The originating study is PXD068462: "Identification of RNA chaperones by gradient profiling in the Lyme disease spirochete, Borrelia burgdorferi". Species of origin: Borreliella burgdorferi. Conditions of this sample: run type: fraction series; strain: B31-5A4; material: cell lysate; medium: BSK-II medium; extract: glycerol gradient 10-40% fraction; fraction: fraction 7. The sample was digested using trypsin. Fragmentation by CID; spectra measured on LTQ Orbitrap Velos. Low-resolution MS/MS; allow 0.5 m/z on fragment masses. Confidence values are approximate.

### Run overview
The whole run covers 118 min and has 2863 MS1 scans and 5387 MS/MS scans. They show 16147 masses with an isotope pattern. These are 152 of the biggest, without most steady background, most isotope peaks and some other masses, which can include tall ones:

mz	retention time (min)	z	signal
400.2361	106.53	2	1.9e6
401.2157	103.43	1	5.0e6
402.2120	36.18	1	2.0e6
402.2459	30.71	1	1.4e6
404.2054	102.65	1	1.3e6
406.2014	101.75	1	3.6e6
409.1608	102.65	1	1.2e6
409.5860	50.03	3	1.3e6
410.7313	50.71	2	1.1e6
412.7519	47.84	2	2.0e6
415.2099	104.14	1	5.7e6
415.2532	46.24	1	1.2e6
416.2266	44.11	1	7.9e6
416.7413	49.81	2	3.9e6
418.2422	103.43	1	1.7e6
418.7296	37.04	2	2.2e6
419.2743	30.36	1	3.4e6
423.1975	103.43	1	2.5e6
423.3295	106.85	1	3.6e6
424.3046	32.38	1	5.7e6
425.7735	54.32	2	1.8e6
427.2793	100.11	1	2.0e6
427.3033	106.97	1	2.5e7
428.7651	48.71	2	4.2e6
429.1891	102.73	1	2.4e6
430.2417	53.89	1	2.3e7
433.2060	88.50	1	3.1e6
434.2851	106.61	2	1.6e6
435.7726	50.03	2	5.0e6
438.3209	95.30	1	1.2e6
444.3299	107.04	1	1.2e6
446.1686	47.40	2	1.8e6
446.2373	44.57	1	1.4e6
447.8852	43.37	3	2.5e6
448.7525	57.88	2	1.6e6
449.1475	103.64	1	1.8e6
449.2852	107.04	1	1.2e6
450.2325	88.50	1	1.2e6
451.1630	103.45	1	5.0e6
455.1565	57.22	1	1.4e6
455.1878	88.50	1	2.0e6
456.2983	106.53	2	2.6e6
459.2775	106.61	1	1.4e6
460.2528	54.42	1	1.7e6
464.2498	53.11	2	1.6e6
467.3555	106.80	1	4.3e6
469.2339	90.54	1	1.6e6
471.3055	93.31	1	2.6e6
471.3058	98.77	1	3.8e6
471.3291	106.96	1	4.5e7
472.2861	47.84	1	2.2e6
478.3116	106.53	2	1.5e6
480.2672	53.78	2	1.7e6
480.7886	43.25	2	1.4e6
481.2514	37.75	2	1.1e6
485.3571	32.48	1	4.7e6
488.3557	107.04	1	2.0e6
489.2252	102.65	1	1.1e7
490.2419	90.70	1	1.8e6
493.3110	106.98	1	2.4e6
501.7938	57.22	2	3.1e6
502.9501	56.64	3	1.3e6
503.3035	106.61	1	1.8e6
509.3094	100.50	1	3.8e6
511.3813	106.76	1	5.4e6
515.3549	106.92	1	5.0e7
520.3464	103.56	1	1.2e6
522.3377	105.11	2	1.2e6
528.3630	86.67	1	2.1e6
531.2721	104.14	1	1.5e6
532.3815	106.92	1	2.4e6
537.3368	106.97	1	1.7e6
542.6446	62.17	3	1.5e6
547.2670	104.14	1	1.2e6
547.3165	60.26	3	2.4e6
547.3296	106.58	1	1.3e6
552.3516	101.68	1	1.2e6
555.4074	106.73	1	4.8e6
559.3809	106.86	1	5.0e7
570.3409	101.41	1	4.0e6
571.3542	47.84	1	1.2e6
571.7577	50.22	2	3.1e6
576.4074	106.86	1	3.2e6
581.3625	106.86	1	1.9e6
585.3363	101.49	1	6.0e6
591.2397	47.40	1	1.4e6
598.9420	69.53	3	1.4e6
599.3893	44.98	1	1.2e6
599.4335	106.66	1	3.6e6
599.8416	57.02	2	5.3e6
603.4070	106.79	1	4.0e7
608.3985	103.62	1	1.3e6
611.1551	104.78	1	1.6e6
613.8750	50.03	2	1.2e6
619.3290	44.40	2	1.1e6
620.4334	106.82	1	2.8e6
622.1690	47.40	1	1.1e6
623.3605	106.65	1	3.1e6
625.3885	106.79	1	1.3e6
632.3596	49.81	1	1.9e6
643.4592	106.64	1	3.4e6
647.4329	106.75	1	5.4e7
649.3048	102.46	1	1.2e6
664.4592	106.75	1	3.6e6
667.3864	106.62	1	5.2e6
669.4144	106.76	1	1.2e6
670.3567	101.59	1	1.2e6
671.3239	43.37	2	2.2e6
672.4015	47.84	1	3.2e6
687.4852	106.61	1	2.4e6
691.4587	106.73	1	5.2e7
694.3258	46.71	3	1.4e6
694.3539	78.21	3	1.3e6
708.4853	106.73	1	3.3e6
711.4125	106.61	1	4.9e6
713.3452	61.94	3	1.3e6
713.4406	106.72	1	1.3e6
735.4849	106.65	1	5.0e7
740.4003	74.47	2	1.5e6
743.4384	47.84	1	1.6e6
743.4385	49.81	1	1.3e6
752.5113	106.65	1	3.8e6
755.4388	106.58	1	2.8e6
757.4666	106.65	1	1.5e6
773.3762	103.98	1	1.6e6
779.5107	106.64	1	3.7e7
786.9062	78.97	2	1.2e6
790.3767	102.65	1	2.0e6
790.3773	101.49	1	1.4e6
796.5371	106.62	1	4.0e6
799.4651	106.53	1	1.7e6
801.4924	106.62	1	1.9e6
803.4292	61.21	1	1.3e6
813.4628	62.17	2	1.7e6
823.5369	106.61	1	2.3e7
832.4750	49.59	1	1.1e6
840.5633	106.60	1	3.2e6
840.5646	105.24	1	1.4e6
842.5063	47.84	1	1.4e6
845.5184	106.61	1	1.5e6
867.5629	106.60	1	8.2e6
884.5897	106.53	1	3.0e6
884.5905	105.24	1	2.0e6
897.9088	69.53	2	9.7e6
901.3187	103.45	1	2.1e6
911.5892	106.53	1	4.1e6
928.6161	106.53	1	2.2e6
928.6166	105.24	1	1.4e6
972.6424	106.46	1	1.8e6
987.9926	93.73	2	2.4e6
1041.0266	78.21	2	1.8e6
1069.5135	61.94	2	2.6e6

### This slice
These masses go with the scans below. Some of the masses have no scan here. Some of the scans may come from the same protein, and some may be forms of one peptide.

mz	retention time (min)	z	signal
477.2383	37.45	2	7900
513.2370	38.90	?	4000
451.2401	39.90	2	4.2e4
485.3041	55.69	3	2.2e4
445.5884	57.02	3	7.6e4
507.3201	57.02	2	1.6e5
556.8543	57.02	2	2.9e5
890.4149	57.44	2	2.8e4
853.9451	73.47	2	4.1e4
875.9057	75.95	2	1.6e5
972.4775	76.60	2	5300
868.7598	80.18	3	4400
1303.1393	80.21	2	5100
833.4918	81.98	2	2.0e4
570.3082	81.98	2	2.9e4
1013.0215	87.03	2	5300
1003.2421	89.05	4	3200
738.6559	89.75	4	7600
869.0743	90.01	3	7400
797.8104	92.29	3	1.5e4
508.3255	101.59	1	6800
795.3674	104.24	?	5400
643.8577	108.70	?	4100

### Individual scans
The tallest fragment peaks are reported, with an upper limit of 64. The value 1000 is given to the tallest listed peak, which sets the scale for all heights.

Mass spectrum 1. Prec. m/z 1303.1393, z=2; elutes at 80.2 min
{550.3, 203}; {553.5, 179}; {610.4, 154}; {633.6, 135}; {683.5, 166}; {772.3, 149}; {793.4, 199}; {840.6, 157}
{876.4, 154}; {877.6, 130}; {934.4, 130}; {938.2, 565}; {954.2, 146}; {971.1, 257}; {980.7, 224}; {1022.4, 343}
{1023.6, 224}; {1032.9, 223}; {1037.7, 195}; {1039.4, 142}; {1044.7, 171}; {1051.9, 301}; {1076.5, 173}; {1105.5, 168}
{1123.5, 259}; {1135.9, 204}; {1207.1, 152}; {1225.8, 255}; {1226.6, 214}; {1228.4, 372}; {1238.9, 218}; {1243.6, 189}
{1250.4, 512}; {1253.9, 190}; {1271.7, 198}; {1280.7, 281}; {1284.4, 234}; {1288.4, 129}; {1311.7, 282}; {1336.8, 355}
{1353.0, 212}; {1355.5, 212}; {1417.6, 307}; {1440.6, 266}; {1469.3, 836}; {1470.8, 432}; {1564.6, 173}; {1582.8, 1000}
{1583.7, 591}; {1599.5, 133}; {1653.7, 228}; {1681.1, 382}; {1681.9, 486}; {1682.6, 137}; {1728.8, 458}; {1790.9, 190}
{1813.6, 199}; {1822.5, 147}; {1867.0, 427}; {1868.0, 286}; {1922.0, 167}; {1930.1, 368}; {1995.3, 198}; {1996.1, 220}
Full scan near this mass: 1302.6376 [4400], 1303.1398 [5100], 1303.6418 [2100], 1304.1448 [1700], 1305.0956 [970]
Explained peaks:
y11: 1225.8
y14: 1582.8
y15: 1681.9
y17: 1867.0
b5: 610.4
b9: 1022.4
b10: 1135.9
b11: 1250.4
y11 isotope: 1226.6
y14 isotope: 1583.7
y17 isotope: 1868.0
Candidates: {"AYIVYQGQVLDEGDVDYIISSEK selected as M+1": "highly likely, 85%"}

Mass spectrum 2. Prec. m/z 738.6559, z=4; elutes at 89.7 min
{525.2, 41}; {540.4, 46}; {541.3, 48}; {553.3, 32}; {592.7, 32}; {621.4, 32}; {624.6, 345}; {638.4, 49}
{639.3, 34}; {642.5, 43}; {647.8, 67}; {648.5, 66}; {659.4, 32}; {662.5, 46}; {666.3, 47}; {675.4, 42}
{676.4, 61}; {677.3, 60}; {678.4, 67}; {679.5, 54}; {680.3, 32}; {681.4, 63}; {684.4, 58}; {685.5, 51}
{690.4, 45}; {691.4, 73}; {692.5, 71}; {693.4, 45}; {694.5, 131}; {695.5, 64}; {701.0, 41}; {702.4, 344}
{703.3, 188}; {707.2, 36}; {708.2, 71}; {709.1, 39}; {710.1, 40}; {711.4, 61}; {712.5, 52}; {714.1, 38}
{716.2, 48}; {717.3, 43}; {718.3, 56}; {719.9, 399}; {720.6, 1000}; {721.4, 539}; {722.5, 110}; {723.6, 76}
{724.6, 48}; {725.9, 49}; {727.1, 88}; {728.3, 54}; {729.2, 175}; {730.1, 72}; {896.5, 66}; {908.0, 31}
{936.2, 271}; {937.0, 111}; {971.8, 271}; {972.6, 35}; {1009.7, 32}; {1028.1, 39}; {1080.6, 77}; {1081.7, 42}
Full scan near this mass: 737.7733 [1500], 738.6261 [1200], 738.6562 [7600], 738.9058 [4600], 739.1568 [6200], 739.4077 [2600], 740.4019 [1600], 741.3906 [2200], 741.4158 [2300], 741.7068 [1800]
Explained peaks: nothing assigned
Candidates: no peptide assigned

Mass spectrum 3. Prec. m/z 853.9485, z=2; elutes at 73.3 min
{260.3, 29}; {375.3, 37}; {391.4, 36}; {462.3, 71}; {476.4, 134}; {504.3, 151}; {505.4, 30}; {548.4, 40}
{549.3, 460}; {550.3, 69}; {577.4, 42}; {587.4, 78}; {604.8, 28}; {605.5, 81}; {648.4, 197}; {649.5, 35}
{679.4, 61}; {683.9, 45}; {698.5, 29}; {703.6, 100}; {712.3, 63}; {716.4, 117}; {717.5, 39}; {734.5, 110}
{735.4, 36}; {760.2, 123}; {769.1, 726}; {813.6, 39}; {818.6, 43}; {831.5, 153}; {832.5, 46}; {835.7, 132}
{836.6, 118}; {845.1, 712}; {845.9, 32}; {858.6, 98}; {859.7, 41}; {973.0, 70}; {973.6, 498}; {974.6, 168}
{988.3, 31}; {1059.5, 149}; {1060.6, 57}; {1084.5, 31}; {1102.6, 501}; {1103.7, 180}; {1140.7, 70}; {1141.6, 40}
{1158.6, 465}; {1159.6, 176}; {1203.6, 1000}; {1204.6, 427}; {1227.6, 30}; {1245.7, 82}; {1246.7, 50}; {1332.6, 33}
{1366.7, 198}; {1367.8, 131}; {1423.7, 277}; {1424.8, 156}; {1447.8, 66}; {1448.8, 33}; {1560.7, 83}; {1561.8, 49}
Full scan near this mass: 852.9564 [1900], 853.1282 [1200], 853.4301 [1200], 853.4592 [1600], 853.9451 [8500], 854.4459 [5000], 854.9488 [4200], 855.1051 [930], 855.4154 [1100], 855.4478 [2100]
Explained peaks:
y2: 260.3
y3: 375.3
y4: 462.3
y5: 549.3
y6: 648.4
y8: 858.6
y9: 973.6
y10: 1102.6
y11: 1203.6
y12: 1366.7
y12++: 683.9
y13: 1423.7
y13++: 712.3
y14++: 769.1
b5: 504.3
b6: 605.5
b7: 734.5
b10: 1059.5
b11: 1158.6
b12: 1245.7
b13: 1332.6
b14: 1447.8
b15: 1560.7
y10-H2O: 1084.5
y13-H2O++: 703.6
b6-H2O: 587.4
b7-H2O: 716.4
b8-H2O: 831.5
b11-H2O: 1140.7
b12-H2O: 1227.6
a5: 476.4
a6: 577.4
precursor-H2O++: 845.1
b5 isotope: 505.4
y5 isotope: 550.3
y6 isotope: 649.5
b7-H2O isotope: 717.5
b7 isotope: 735.4
b8-H2O isotope: 832.5
y8 isotope: 859.7
y9 isotope: 974.6
b10 isotope: 1060.6
y10 isotope: 1103.7
b11-H2O isotope: 1141.6
b11 isotope: 1159.6
y11 isotope: 1204.6
b12 isotope: 1246.7
y12 isotope: 1367.8
y13 isotope: 1424.8
b14 isotope: 1448.8
b15 isotope: 1561.8
Candidates: {"GILGYTEDPIVSSDIK": "almost certain, 99%"}

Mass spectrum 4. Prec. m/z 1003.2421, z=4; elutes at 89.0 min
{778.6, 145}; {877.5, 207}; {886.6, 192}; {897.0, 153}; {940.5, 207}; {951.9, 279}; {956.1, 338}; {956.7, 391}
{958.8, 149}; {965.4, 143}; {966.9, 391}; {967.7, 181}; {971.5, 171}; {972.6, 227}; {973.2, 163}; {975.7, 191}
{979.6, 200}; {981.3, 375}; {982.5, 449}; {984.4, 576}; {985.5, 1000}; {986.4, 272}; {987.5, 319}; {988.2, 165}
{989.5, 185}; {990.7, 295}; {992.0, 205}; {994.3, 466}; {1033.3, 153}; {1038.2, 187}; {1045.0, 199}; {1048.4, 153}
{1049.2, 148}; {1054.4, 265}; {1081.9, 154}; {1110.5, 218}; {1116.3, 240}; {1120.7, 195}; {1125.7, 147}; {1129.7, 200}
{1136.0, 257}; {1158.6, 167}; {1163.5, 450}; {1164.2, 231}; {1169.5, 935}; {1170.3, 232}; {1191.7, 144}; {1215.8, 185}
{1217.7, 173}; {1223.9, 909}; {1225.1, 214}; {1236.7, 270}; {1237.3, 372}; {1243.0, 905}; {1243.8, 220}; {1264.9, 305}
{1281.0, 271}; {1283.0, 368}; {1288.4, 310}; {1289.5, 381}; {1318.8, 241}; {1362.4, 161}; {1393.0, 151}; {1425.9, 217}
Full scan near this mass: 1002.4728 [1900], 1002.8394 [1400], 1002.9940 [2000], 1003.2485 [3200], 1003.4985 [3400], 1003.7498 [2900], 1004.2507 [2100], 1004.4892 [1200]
Explained peaks:
y7: 778.6
y8: 877.5
y10: 1125.7
y28+++: 984.4
y33+++: 1169.5
y34+++: 1223.9
y35+++: 1243.0
b11: 1158.6
b22++: 1129.7
b36+++: 1264.9
b37+++: 1288.4
Candidates: {"GILGYTEDPIVSSDIKGNSHSSIVDGLETM[Oxidation]VLENGFAK selected as M+1": "less likely, 35%", "GILGYTEDPIVSSDIKGN[Deamidated]SHSSIVDGLETM[Oxidation]VLENGFAK": "less likely, 20%"}
Deamidation and a 13C precursor both add about 1 Da.

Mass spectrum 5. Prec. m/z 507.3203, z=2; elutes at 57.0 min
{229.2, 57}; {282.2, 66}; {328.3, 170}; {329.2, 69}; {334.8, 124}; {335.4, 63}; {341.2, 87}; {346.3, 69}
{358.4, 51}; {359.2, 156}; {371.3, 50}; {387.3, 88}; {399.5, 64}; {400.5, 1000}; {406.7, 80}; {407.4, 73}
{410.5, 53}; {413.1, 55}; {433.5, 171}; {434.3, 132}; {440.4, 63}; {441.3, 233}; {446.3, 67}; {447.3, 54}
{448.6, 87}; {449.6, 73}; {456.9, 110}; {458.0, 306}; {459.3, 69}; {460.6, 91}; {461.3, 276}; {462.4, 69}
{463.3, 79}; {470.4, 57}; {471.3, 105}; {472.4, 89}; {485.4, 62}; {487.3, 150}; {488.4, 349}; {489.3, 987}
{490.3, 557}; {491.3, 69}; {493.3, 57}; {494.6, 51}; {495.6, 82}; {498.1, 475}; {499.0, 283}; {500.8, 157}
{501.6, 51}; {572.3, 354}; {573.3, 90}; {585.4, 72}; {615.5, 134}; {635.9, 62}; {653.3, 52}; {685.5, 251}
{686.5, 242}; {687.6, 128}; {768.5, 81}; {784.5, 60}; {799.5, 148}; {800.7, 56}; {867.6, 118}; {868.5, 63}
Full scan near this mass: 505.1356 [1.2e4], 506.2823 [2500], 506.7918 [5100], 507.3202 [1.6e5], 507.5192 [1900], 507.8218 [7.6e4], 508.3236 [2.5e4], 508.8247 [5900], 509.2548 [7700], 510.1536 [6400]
Explained peaks:
y3: 359.2
y4: 487.3
y5: 615.5
y6: 686.5
y7: 799.5
y7++: 400.5
y8++: 458.0
b3: 328.3
b7: 768.5
b8: 867.6
b8++: 434.3
y2-NH3: 229.2
y4-NH3: 470.4
a4: 371.3
precursor-H2O++: 498.1
y6 isotope: 687.6
y7 isotope: 800.7
b8 isotope: 868.5
Candidates: {"VDLAQKLVK": "almost certain, 99%"}

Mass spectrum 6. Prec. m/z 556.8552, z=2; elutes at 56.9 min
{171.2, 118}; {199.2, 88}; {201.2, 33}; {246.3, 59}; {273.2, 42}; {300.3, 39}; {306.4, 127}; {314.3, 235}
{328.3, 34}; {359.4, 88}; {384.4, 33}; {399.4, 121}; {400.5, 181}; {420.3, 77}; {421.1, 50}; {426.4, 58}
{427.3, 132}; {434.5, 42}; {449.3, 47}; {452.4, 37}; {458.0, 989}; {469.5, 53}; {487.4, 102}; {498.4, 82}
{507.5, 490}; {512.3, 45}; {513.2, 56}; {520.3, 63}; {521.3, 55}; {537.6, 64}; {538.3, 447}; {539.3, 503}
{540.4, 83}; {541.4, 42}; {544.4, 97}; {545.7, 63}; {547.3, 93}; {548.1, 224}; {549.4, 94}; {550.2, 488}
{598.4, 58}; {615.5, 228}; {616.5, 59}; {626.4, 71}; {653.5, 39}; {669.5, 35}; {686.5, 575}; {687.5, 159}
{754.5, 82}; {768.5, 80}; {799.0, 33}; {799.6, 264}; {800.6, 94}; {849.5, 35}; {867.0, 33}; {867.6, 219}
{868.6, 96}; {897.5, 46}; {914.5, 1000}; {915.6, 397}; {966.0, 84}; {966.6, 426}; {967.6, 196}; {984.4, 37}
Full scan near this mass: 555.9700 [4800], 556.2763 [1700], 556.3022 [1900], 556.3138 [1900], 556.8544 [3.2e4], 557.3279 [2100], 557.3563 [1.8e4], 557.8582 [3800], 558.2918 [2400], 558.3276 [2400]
Against scan 5, this peptide measures about 99.07 Da heavier. The two peak together, so the shorter may have broken off the longer in the ion source. The peaks in common include scan 5's y3, y4, y5, y6, y7, y7++ and y8++. Shifted by that mass: that scan's b3 to 427.3 (b4 here), b7 to 867.6 (b8 here), b8 to 966.6 (b9 here).
Explained peaks:
y2: 246.3
y3: 359.4
y4: 487.4
y5: 615.5
y6: 686.5
y7: 799.6
y7++: 400.5
y8: 914.5
y8++: 458.0
y9++: 507.5
b2: 199.2
b3: 314.3
b4: 427.3
b5: 498.4
b6: 626.4
b7: 754.5
b8: 867.6
b9: 966.6
y4-H2O: 469.5
y6-NH3: 669.5
y8-NH3: 897.5
b8-H2O: 849.5
a2: 171.2
a4: 399.4
precursor-H2O++: 548.1
y5 isotope: 616.5
y6 isotope: 687.5
y7 isotope: 800.6
b8 isotope: 868.6
y8 isotope: 915.6
b9 isotope: 967.6
Candidates: {"VVDLAQKLVK": "almost certain, 99%"}

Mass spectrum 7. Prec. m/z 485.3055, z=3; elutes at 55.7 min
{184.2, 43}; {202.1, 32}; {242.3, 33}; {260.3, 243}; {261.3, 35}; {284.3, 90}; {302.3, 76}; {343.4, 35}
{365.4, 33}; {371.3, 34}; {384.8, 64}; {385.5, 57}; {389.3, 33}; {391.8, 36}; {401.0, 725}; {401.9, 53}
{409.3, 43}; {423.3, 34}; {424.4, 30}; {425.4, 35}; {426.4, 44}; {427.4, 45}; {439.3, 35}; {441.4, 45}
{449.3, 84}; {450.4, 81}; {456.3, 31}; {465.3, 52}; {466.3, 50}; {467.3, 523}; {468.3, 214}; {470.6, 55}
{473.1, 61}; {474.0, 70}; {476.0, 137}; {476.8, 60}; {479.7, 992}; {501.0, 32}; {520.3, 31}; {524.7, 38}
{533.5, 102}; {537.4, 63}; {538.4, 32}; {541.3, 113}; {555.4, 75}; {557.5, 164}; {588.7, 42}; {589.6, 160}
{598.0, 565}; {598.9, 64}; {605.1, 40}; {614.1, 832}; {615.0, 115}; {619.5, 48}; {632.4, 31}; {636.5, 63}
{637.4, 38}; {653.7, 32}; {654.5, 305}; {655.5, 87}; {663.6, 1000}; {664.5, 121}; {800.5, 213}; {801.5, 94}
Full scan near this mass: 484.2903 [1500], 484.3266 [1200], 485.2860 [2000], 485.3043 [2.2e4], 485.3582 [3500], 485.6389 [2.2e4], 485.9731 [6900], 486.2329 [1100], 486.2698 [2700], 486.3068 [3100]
Explained peaks:
y2: 260.3
y3: 389.3
y5: 632.4
y7: 800.5
y7++: 401.0
y9++: 501.0
y10++: 557.5
y11++: 614.1
y12++: 663.6
b5: 555.4
b9++: 476.0
b10++: 533.5
b11++: 598.0
b5-H2O: 537.4
b6 or b12++: 654.5
precursor-H2O+++: 479.7
y7 isotope: 801.5
Candidates: {"KVILTVPAKDEIK": "almost certain, 99%"}

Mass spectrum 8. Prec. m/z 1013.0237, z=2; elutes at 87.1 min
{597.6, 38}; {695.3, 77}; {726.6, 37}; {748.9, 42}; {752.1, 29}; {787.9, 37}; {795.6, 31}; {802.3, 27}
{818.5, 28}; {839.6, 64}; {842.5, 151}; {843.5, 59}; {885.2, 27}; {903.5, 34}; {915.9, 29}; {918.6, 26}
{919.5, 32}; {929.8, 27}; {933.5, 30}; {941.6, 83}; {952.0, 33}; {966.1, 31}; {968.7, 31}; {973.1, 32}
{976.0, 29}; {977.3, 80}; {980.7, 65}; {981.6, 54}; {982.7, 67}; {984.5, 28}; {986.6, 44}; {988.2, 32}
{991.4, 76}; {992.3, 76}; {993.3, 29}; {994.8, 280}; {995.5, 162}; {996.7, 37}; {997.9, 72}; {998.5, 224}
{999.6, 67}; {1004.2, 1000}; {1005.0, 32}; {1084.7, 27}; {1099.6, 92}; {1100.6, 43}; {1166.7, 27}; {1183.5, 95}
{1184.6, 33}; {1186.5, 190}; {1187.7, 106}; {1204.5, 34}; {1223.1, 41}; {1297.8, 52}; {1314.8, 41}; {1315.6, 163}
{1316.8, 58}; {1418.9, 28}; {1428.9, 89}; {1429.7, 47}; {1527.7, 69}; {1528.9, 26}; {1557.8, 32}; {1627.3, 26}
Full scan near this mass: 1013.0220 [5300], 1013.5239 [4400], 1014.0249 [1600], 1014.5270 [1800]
Explained peaks:
y7: 695.3
y8: 842.5
y9: 941.6
y10: 998.5
y11: 1099.6
y12: 1186.5
y13: 1315.6
y14: 1428.9
y15: 1527.7
b6: 597.6
b8: 839.6
b11: 1084.7
b12: 1183.5
y10-H2O: 980.7
y13-H2O: 1297.8
b16-H2O: 1557.8
precursor-H2O++: 1004.2
y8 isotope: 843.5
y11 isotope: 1100.6
b12 isotope: 1184.6
y12 isotope: 1187.7
y13 isotope: 1316.8
y14 isotope: 1429.7
Candidates: {"LGIDVVIESTGVFSSATSDK": "highly likely, 90%"}

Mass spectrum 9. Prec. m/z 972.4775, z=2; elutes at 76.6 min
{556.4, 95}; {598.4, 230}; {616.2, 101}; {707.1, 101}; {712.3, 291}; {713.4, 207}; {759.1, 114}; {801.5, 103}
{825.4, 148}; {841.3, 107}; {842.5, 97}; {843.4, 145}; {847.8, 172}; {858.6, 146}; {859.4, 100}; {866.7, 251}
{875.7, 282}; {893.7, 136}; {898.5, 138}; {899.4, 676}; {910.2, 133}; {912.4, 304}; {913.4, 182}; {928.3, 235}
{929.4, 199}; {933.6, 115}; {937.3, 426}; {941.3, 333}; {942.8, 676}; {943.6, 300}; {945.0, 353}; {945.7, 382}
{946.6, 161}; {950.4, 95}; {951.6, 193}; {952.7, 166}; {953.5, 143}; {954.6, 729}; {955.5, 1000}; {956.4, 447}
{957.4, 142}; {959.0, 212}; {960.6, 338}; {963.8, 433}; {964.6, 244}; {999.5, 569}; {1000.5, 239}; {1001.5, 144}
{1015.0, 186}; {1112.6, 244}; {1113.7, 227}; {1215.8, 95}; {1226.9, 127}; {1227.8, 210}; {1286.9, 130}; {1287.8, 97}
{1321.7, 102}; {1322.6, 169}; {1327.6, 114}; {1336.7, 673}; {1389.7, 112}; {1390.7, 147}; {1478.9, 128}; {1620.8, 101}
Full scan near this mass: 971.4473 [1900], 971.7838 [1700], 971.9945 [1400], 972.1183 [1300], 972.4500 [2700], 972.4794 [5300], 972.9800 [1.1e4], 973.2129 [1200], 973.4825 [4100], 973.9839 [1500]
Explained peaks:
y4: 598.4
y5: 712.3
y6: 825.4
y7: 912.4
y8: 999.5
y9: 1112.6
y11: 1389.7
y14++: 866.7
b8: 945.7
b11-NH3: 1215.8
precursor-H2O++: 963.8
y7 isotope: 913.4
b8 isotope: 946.6
y8 isotope: 1000.5
Candidates: {"VLINDYNISSLNMYER": "almost certain, 99%"}

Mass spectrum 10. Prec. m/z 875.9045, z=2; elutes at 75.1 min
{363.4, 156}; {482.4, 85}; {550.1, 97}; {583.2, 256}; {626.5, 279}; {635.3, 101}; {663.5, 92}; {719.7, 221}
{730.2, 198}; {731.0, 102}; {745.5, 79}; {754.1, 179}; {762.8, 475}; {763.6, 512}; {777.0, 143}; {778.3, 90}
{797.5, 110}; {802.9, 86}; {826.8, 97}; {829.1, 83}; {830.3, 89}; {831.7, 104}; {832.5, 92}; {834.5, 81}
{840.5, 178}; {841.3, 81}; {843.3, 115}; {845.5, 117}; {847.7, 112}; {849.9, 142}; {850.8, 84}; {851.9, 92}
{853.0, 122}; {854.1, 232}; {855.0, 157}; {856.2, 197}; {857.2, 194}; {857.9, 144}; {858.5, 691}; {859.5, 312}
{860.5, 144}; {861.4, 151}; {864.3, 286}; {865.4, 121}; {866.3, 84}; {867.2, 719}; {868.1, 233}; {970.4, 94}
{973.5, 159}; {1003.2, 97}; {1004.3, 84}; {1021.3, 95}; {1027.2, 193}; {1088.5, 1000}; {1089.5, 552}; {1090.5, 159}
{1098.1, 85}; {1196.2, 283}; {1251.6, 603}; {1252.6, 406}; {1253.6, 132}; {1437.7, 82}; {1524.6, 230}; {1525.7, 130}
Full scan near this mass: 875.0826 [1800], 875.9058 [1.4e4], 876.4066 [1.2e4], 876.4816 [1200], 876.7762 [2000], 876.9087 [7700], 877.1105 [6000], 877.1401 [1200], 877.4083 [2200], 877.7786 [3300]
Explained peaks:
y5: 583.2
y8: 973.5
y9: 1088.5
y10: 1251.6
y10++: 626.5
y11: 1437.7
y12: 1524.6
y12++: 762.8
b5: 663.5
b6: 778.3
b8: 1021.3
b4-H2O: 482.4
a5: 635.3
precursor-H2O++: 867.2
y9 isotope: 1089.5
y10 isotope: 1252.6
y12 isotope: 1525.7
Candidates: {"ILSWYDNEFGYSTR": "almost certain, 99%"}

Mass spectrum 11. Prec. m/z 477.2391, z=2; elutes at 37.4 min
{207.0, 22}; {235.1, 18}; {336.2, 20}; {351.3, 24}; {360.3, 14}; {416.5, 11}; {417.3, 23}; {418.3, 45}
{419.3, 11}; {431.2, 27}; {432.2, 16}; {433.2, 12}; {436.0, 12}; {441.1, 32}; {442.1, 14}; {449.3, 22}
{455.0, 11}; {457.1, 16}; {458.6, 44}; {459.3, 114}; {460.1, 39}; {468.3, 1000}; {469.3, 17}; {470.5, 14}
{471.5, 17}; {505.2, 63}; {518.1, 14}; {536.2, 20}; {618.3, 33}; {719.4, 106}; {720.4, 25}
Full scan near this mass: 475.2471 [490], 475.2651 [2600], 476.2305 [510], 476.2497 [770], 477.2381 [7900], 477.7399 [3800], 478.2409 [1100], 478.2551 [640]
Explained peaks:
y4: 418.3
y5: 505.2
y6: 618.3
y7: 719.4
b4: 449.3
y7-H2O++: 351.3
b4-H2O: 431.2
a2: 207.0
precursor-H2O++: 468.3
y4 isotope: 419.3
y7 isotope: 720.4
Candidates: {"AYTLSGGER": "almost certain, 99%"}

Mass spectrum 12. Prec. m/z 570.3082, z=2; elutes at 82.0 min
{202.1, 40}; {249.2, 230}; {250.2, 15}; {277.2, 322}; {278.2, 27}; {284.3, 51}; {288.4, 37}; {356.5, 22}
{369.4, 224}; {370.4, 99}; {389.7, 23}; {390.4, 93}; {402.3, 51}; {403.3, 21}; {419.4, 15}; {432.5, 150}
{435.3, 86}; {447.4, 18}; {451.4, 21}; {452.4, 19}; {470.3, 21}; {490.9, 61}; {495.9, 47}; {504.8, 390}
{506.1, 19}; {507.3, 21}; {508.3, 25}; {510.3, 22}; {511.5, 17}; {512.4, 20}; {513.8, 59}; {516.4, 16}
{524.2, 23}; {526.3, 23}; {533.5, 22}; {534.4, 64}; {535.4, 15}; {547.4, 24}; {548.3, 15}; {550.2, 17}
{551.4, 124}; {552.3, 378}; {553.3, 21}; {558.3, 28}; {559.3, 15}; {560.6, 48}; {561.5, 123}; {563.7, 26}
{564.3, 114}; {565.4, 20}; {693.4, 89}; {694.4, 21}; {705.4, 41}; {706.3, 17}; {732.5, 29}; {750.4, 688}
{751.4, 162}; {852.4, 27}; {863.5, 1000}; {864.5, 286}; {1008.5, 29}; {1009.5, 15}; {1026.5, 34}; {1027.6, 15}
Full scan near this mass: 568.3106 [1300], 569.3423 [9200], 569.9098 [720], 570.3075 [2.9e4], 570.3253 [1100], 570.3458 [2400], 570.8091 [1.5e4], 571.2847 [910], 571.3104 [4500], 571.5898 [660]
Explained peaks:
y2: 288.4
y3: 435.3
y4: 564.3
y5: 693.4
y6: 750.4
y7: 863.5
y7++: 432.5
y8: 1026.5
y8++: 513.8
b2: 277.2
b3: 390.4
b6: 705.4
b7: 852.4
y6-H2O: 732.5
b5-H2O: 558.3
a2: 249.2
b8++ or y8-H2O++: 504.8
precursor-H2O++: 561.5
y4 isotope: 565.4
y5 isotope: 694.4
b6 isotope: 706.3
y6 isotope: 751.4
y7 isotope: 864.5
y8 isotope: 1027.6
Candidates: {"LYLGEEFRL": "almost certain, 99%"}

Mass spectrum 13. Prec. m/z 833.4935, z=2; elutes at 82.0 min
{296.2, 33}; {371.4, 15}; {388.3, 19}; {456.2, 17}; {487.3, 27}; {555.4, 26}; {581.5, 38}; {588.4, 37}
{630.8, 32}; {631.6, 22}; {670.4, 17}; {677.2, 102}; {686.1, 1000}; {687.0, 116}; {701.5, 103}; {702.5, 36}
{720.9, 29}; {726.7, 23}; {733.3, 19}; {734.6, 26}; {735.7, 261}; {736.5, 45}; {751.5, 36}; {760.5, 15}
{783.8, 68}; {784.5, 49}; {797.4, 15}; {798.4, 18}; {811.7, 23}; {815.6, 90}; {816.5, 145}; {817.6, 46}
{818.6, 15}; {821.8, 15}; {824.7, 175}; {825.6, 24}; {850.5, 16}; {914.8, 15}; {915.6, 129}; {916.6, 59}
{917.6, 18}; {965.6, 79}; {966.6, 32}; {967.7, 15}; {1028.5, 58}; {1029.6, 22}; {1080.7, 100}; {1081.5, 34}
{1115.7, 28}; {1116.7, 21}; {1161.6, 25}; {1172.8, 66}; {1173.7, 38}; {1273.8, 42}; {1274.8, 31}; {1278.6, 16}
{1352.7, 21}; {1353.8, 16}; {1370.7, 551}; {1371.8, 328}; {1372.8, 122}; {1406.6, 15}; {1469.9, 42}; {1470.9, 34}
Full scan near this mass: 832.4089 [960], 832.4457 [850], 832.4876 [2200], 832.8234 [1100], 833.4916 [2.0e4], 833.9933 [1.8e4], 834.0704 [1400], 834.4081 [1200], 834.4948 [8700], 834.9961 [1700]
Explained peaks:
y3: 388.3
y4: 487.3
y5: 588.4
y6: 701.5
y7: 816.5
y8: 915.6
y9: 1028.5
y10: 1115.7
y11: 1172.8
y12: 1273.8
y13: 1370.7
y13++: 686.1
y14: 1469.9
y14++: 735.7
b3: 296.2
b8: 751.5
b9: 850.5
b10: 965.6
y13-H2O: 1352.7
y13-H2O++: 677.2
precursor-H2O++: 824.7
y6 isotope: 702.5
y7 isotope: 817.6
y8 isotope: 916.6
b10 isotope: 966.6
y9 isotope: 1029.6
y10 isotope: 1116.7
y11 isotope: 1173.7
y12 isotope: 1274.8
y13 isotope: 1371.8
y14 isotope: 1470.9
Candidates: {"VPVPTGSIVDLTVQLK": "almost certain, 99%"}

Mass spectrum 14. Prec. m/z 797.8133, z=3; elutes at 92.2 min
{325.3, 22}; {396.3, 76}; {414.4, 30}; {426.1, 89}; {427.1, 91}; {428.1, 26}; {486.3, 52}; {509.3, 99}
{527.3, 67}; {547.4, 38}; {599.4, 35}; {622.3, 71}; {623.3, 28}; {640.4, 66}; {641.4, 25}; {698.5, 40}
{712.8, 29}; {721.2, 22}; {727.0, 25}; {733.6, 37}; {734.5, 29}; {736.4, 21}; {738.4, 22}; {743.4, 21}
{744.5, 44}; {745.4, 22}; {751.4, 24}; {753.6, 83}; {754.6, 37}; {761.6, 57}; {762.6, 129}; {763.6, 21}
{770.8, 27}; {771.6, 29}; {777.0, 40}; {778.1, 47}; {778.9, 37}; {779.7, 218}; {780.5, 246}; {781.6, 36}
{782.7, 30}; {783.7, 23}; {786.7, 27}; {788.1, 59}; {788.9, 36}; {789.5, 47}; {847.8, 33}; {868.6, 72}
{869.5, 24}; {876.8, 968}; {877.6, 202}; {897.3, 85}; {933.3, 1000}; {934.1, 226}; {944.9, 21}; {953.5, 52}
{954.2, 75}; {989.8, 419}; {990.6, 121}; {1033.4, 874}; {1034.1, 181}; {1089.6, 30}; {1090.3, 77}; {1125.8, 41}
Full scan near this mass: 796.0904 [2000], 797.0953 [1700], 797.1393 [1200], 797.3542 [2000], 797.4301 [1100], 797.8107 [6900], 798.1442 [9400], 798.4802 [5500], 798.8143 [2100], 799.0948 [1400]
Explained peaks:
y4: 486.3
y5: 599.4
y6: 698.5
y8: 868.6
y18++: 876.8
y19++: 933.3
y20++: 989.8
y21++: 1033.4
b6: 527.3
b7: 640.4
b17++: 762.6
b20++: 897.3
b5-H2O: 396.3
b6-H2O: 509.3
b17-H2O++: 753.6
b7 isotope: 641.4
y8 isotope: 869.5
Candidates: {"AAALSIIPTSTGAAKAVGLVLPELK": "almost certain, 99%"}

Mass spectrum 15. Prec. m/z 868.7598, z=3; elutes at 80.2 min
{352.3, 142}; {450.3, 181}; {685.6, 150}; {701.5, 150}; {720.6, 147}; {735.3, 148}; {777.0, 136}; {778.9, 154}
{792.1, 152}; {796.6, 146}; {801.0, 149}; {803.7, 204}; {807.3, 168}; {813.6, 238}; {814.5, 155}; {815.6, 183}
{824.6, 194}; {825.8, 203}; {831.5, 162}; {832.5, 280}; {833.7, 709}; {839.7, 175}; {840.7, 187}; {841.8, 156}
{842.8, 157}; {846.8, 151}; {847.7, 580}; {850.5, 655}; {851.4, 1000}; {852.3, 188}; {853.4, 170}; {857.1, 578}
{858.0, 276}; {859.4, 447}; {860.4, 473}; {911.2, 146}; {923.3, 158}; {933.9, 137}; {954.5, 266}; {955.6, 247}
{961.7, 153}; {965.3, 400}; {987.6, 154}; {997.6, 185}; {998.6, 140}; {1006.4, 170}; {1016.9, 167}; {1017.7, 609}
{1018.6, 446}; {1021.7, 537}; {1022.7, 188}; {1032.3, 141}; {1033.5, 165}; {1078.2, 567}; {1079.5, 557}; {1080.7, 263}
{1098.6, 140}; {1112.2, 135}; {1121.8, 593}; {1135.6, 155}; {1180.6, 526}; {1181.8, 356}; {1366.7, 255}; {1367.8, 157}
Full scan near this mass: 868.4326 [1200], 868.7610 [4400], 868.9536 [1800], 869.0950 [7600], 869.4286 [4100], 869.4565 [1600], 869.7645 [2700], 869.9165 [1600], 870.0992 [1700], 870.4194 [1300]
Explained peaks:
y4: 450.3
y7: 839.7
y8: 954.5
y13++: 735.3
y14++: 792.1
y17++: 933.9
y19++: 1079.5
b8: 923.3
b10: 1135.6
b15++: 825.8
b17++: 965.3
b18++: 1021.7
b19++: 1078.2
b20++: 1121.8
Candidates: {"AYIVYQGQVLDEGDVDYIISSEK": "highly likely, 90%"}

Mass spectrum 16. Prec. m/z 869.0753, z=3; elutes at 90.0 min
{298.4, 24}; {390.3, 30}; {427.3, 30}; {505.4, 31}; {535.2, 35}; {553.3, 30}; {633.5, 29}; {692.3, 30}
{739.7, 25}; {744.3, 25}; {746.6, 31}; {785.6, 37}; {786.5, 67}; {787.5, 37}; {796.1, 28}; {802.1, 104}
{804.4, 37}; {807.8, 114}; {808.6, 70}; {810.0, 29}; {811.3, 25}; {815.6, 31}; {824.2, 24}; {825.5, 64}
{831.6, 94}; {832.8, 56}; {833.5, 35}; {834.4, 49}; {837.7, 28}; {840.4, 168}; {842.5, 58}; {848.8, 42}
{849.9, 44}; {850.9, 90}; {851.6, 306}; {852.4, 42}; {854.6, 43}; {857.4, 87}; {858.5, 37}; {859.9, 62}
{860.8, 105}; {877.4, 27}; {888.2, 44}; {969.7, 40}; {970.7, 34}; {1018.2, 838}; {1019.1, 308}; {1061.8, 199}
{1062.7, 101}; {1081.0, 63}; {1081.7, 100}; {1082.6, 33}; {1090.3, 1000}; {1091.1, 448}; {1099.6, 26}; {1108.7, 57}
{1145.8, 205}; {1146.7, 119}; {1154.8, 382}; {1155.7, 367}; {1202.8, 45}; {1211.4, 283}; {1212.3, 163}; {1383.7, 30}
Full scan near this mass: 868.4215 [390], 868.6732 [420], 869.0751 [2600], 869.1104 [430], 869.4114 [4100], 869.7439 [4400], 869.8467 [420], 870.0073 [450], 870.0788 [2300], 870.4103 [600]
Explained peaks:
y3: 390.3
y4: 505.4
y6: 746.6
y7: 877.4
y11: 1383.7
y11++: 692.3
y14++: 888.2
y15++: 969.7
y16++: 1018.2
y17++: 1061.8
y18++: 1090.3
y19++: 1154.8
y20++: 1211.4
y21+++: 840.4
b3: 298.4
b4: 427.3
b19++: 1108.7
y19-H2O++: 1145.8
b6-H2O: 553.3
b14++ or y20+++: 807.8
y13++ or b8: 831.6
Candidates: {"SPIEGSPYIYDDIYDMIKDQSR": "almost certain, 99%"}

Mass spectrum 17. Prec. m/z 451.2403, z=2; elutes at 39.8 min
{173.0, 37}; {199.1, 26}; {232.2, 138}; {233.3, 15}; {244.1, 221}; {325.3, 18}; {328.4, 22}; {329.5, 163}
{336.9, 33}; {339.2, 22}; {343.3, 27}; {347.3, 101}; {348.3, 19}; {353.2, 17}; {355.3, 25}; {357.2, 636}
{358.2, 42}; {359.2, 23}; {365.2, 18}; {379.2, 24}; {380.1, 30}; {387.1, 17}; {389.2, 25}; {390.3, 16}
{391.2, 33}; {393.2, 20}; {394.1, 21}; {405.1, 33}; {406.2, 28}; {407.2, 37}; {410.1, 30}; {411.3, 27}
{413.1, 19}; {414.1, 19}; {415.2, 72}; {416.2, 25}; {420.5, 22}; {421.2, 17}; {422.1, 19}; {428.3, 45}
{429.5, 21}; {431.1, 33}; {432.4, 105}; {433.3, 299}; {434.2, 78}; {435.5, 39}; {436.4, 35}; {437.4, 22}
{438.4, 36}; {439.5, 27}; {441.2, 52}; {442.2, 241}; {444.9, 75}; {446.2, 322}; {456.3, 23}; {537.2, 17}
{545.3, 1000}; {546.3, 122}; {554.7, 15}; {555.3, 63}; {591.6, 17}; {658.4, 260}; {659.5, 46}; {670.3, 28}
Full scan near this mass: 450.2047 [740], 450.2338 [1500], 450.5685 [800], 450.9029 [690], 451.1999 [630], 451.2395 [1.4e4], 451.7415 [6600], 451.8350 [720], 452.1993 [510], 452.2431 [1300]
Explained peaks:
y2: 232.2
y3: 347.3
y4: 446.2
y5: 545.3
y6: 658.4
b2: 173.0
b3: 244.1
b4: 357.2
b5: 456.3
b6: 555.3
b7: 670.3
b4-H2O: 339.2
precursor-H2O++: 442.2
b4 isotope: 358.2
y5 isotope: 546.3
y6 isotope: 659.5
Candidates: {"DGAIVVDGR": "almost certain, 99%"}

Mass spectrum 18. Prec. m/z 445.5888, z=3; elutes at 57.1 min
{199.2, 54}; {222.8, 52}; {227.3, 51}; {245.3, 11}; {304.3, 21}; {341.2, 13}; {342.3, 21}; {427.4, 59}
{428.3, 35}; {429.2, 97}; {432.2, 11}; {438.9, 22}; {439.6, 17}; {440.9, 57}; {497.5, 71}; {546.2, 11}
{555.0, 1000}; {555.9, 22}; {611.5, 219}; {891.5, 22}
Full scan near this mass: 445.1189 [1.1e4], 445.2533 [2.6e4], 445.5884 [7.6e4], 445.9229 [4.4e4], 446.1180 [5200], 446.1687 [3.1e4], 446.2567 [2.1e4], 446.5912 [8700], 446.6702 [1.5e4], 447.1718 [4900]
Explained peaks:
y3++: 222.8
y7++: 440.9
y8++: 497.5
y9++: 555.0
y10++: 611.5
b2: 227.3
b3: 342.3
b8: 891.5
a2: 199.2
Candidates: {"ILDLPHSDLRR": "almost certain, 99%"}

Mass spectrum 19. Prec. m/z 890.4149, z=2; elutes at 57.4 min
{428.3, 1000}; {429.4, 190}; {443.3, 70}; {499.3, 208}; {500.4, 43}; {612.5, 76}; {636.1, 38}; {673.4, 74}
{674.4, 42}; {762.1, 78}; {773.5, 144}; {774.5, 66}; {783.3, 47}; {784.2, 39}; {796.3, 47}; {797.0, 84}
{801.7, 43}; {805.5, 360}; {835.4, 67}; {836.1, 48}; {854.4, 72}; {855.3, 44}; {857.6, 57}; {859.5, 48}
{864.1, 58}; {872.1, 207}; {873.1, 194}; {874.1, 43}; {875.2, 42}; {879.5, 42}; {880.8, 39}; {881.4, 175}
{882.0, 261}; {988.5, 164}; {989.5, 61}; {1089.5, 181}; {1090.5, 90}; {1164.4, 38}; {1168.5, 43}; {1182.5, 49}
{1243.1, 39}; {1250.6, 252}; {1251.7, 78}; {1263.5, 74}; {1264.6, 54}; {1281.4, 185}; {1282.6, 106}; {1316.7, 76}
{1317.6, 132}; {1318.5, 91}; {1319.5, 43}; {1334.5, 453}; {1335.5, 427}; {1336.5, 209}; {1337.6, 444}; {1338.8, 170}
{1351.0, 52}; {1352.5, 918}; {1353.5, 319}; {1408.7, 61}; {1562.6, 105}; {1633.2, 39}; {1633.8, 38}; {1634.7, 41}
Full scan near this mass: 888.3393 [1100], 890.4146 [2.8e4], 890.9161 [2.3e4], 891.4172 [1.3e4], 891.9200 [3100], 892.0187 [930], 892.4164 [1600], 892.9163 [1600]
Explained peaks: nothing assigned
Candidates: unidentified

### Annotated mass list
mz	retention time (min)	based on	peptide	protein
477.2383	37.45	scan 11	AYTLSGGER	ABC transporter, ATP-binding protein (O51422)
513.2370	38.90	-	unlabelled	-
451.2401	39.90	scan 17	DGAIVVDGR	gap
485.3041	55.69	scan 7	KVILTVPAKDEIK	gap
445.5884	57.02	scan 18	ILDLPHSDLRR	gap
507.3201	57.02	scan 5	VDLAQKLVK	gap
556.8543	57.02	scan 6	VVDLAQKLVK	gap
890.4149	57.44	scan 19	unlabelled	-
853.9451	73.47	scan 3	GILGYTEDPIVSSDIK	gap
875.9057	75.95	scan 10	ILSWYDNEFGYSTR	gap
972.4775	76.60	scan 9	VLINDYNISSLNMYER	ABC transporter, ATP-binding protein (O51422)
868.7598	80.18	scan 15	AYIVYQGQVLDEGDVDYIISSEK	ABC transporter, ATP-binding protein (O51422)
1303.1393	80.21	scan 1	AYIVYQGQVLDEGDVDYIISSEK selected as M+1	ABC transporter, ATP-binding protein (O51422)
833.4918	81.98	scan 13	VPVPTGSIVDLTVQLK	gap
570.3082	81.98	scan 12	LYLGEEFRL	ABC transporter, ATP-binding protein (O51422)
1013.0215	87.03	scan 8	LGIDVVIESTGVFSSATSDK	gap
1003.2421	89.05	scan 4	GILGYTEDPIVSSDIKGNSHSSIVDGLETM[Oxidation]VLENGFAK selected as M+1 (only a guess)	gap, if the peptide is right
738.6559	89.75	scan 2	unlabelled	-
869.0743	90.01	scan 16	SPIEGSPYIYDDIYDMIKDQSR	ATP-binding protein (O51668)
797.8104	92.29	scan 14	AAALSIIPTSTGAAKAVGLVLPELK	gap
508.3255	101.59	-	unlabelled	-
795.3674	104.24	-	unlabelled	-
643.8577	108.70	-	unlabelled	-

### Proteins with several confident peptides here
- Scans 1, 9, 11, 12 and 15: 4 peptides of ABC transporter, ATP-binding protein (BB_0466, O51422). These scans cover residues 82-97, 157-165, 229-251 and 255-263 of its 263 residues.
- Scans 3, 5, 6, 7, 8, 10, 13, 14, 17 and 18: 10 peptides of Glyceraldehyde-3-phosphate dehydrogenase (gap, P46795). These scans cover residues 59-67, 85-104, 118-130, 188-198, 201-225, 235-250, 274-289 and 312-335 of its 335 residues. Scan 4 may belong here too.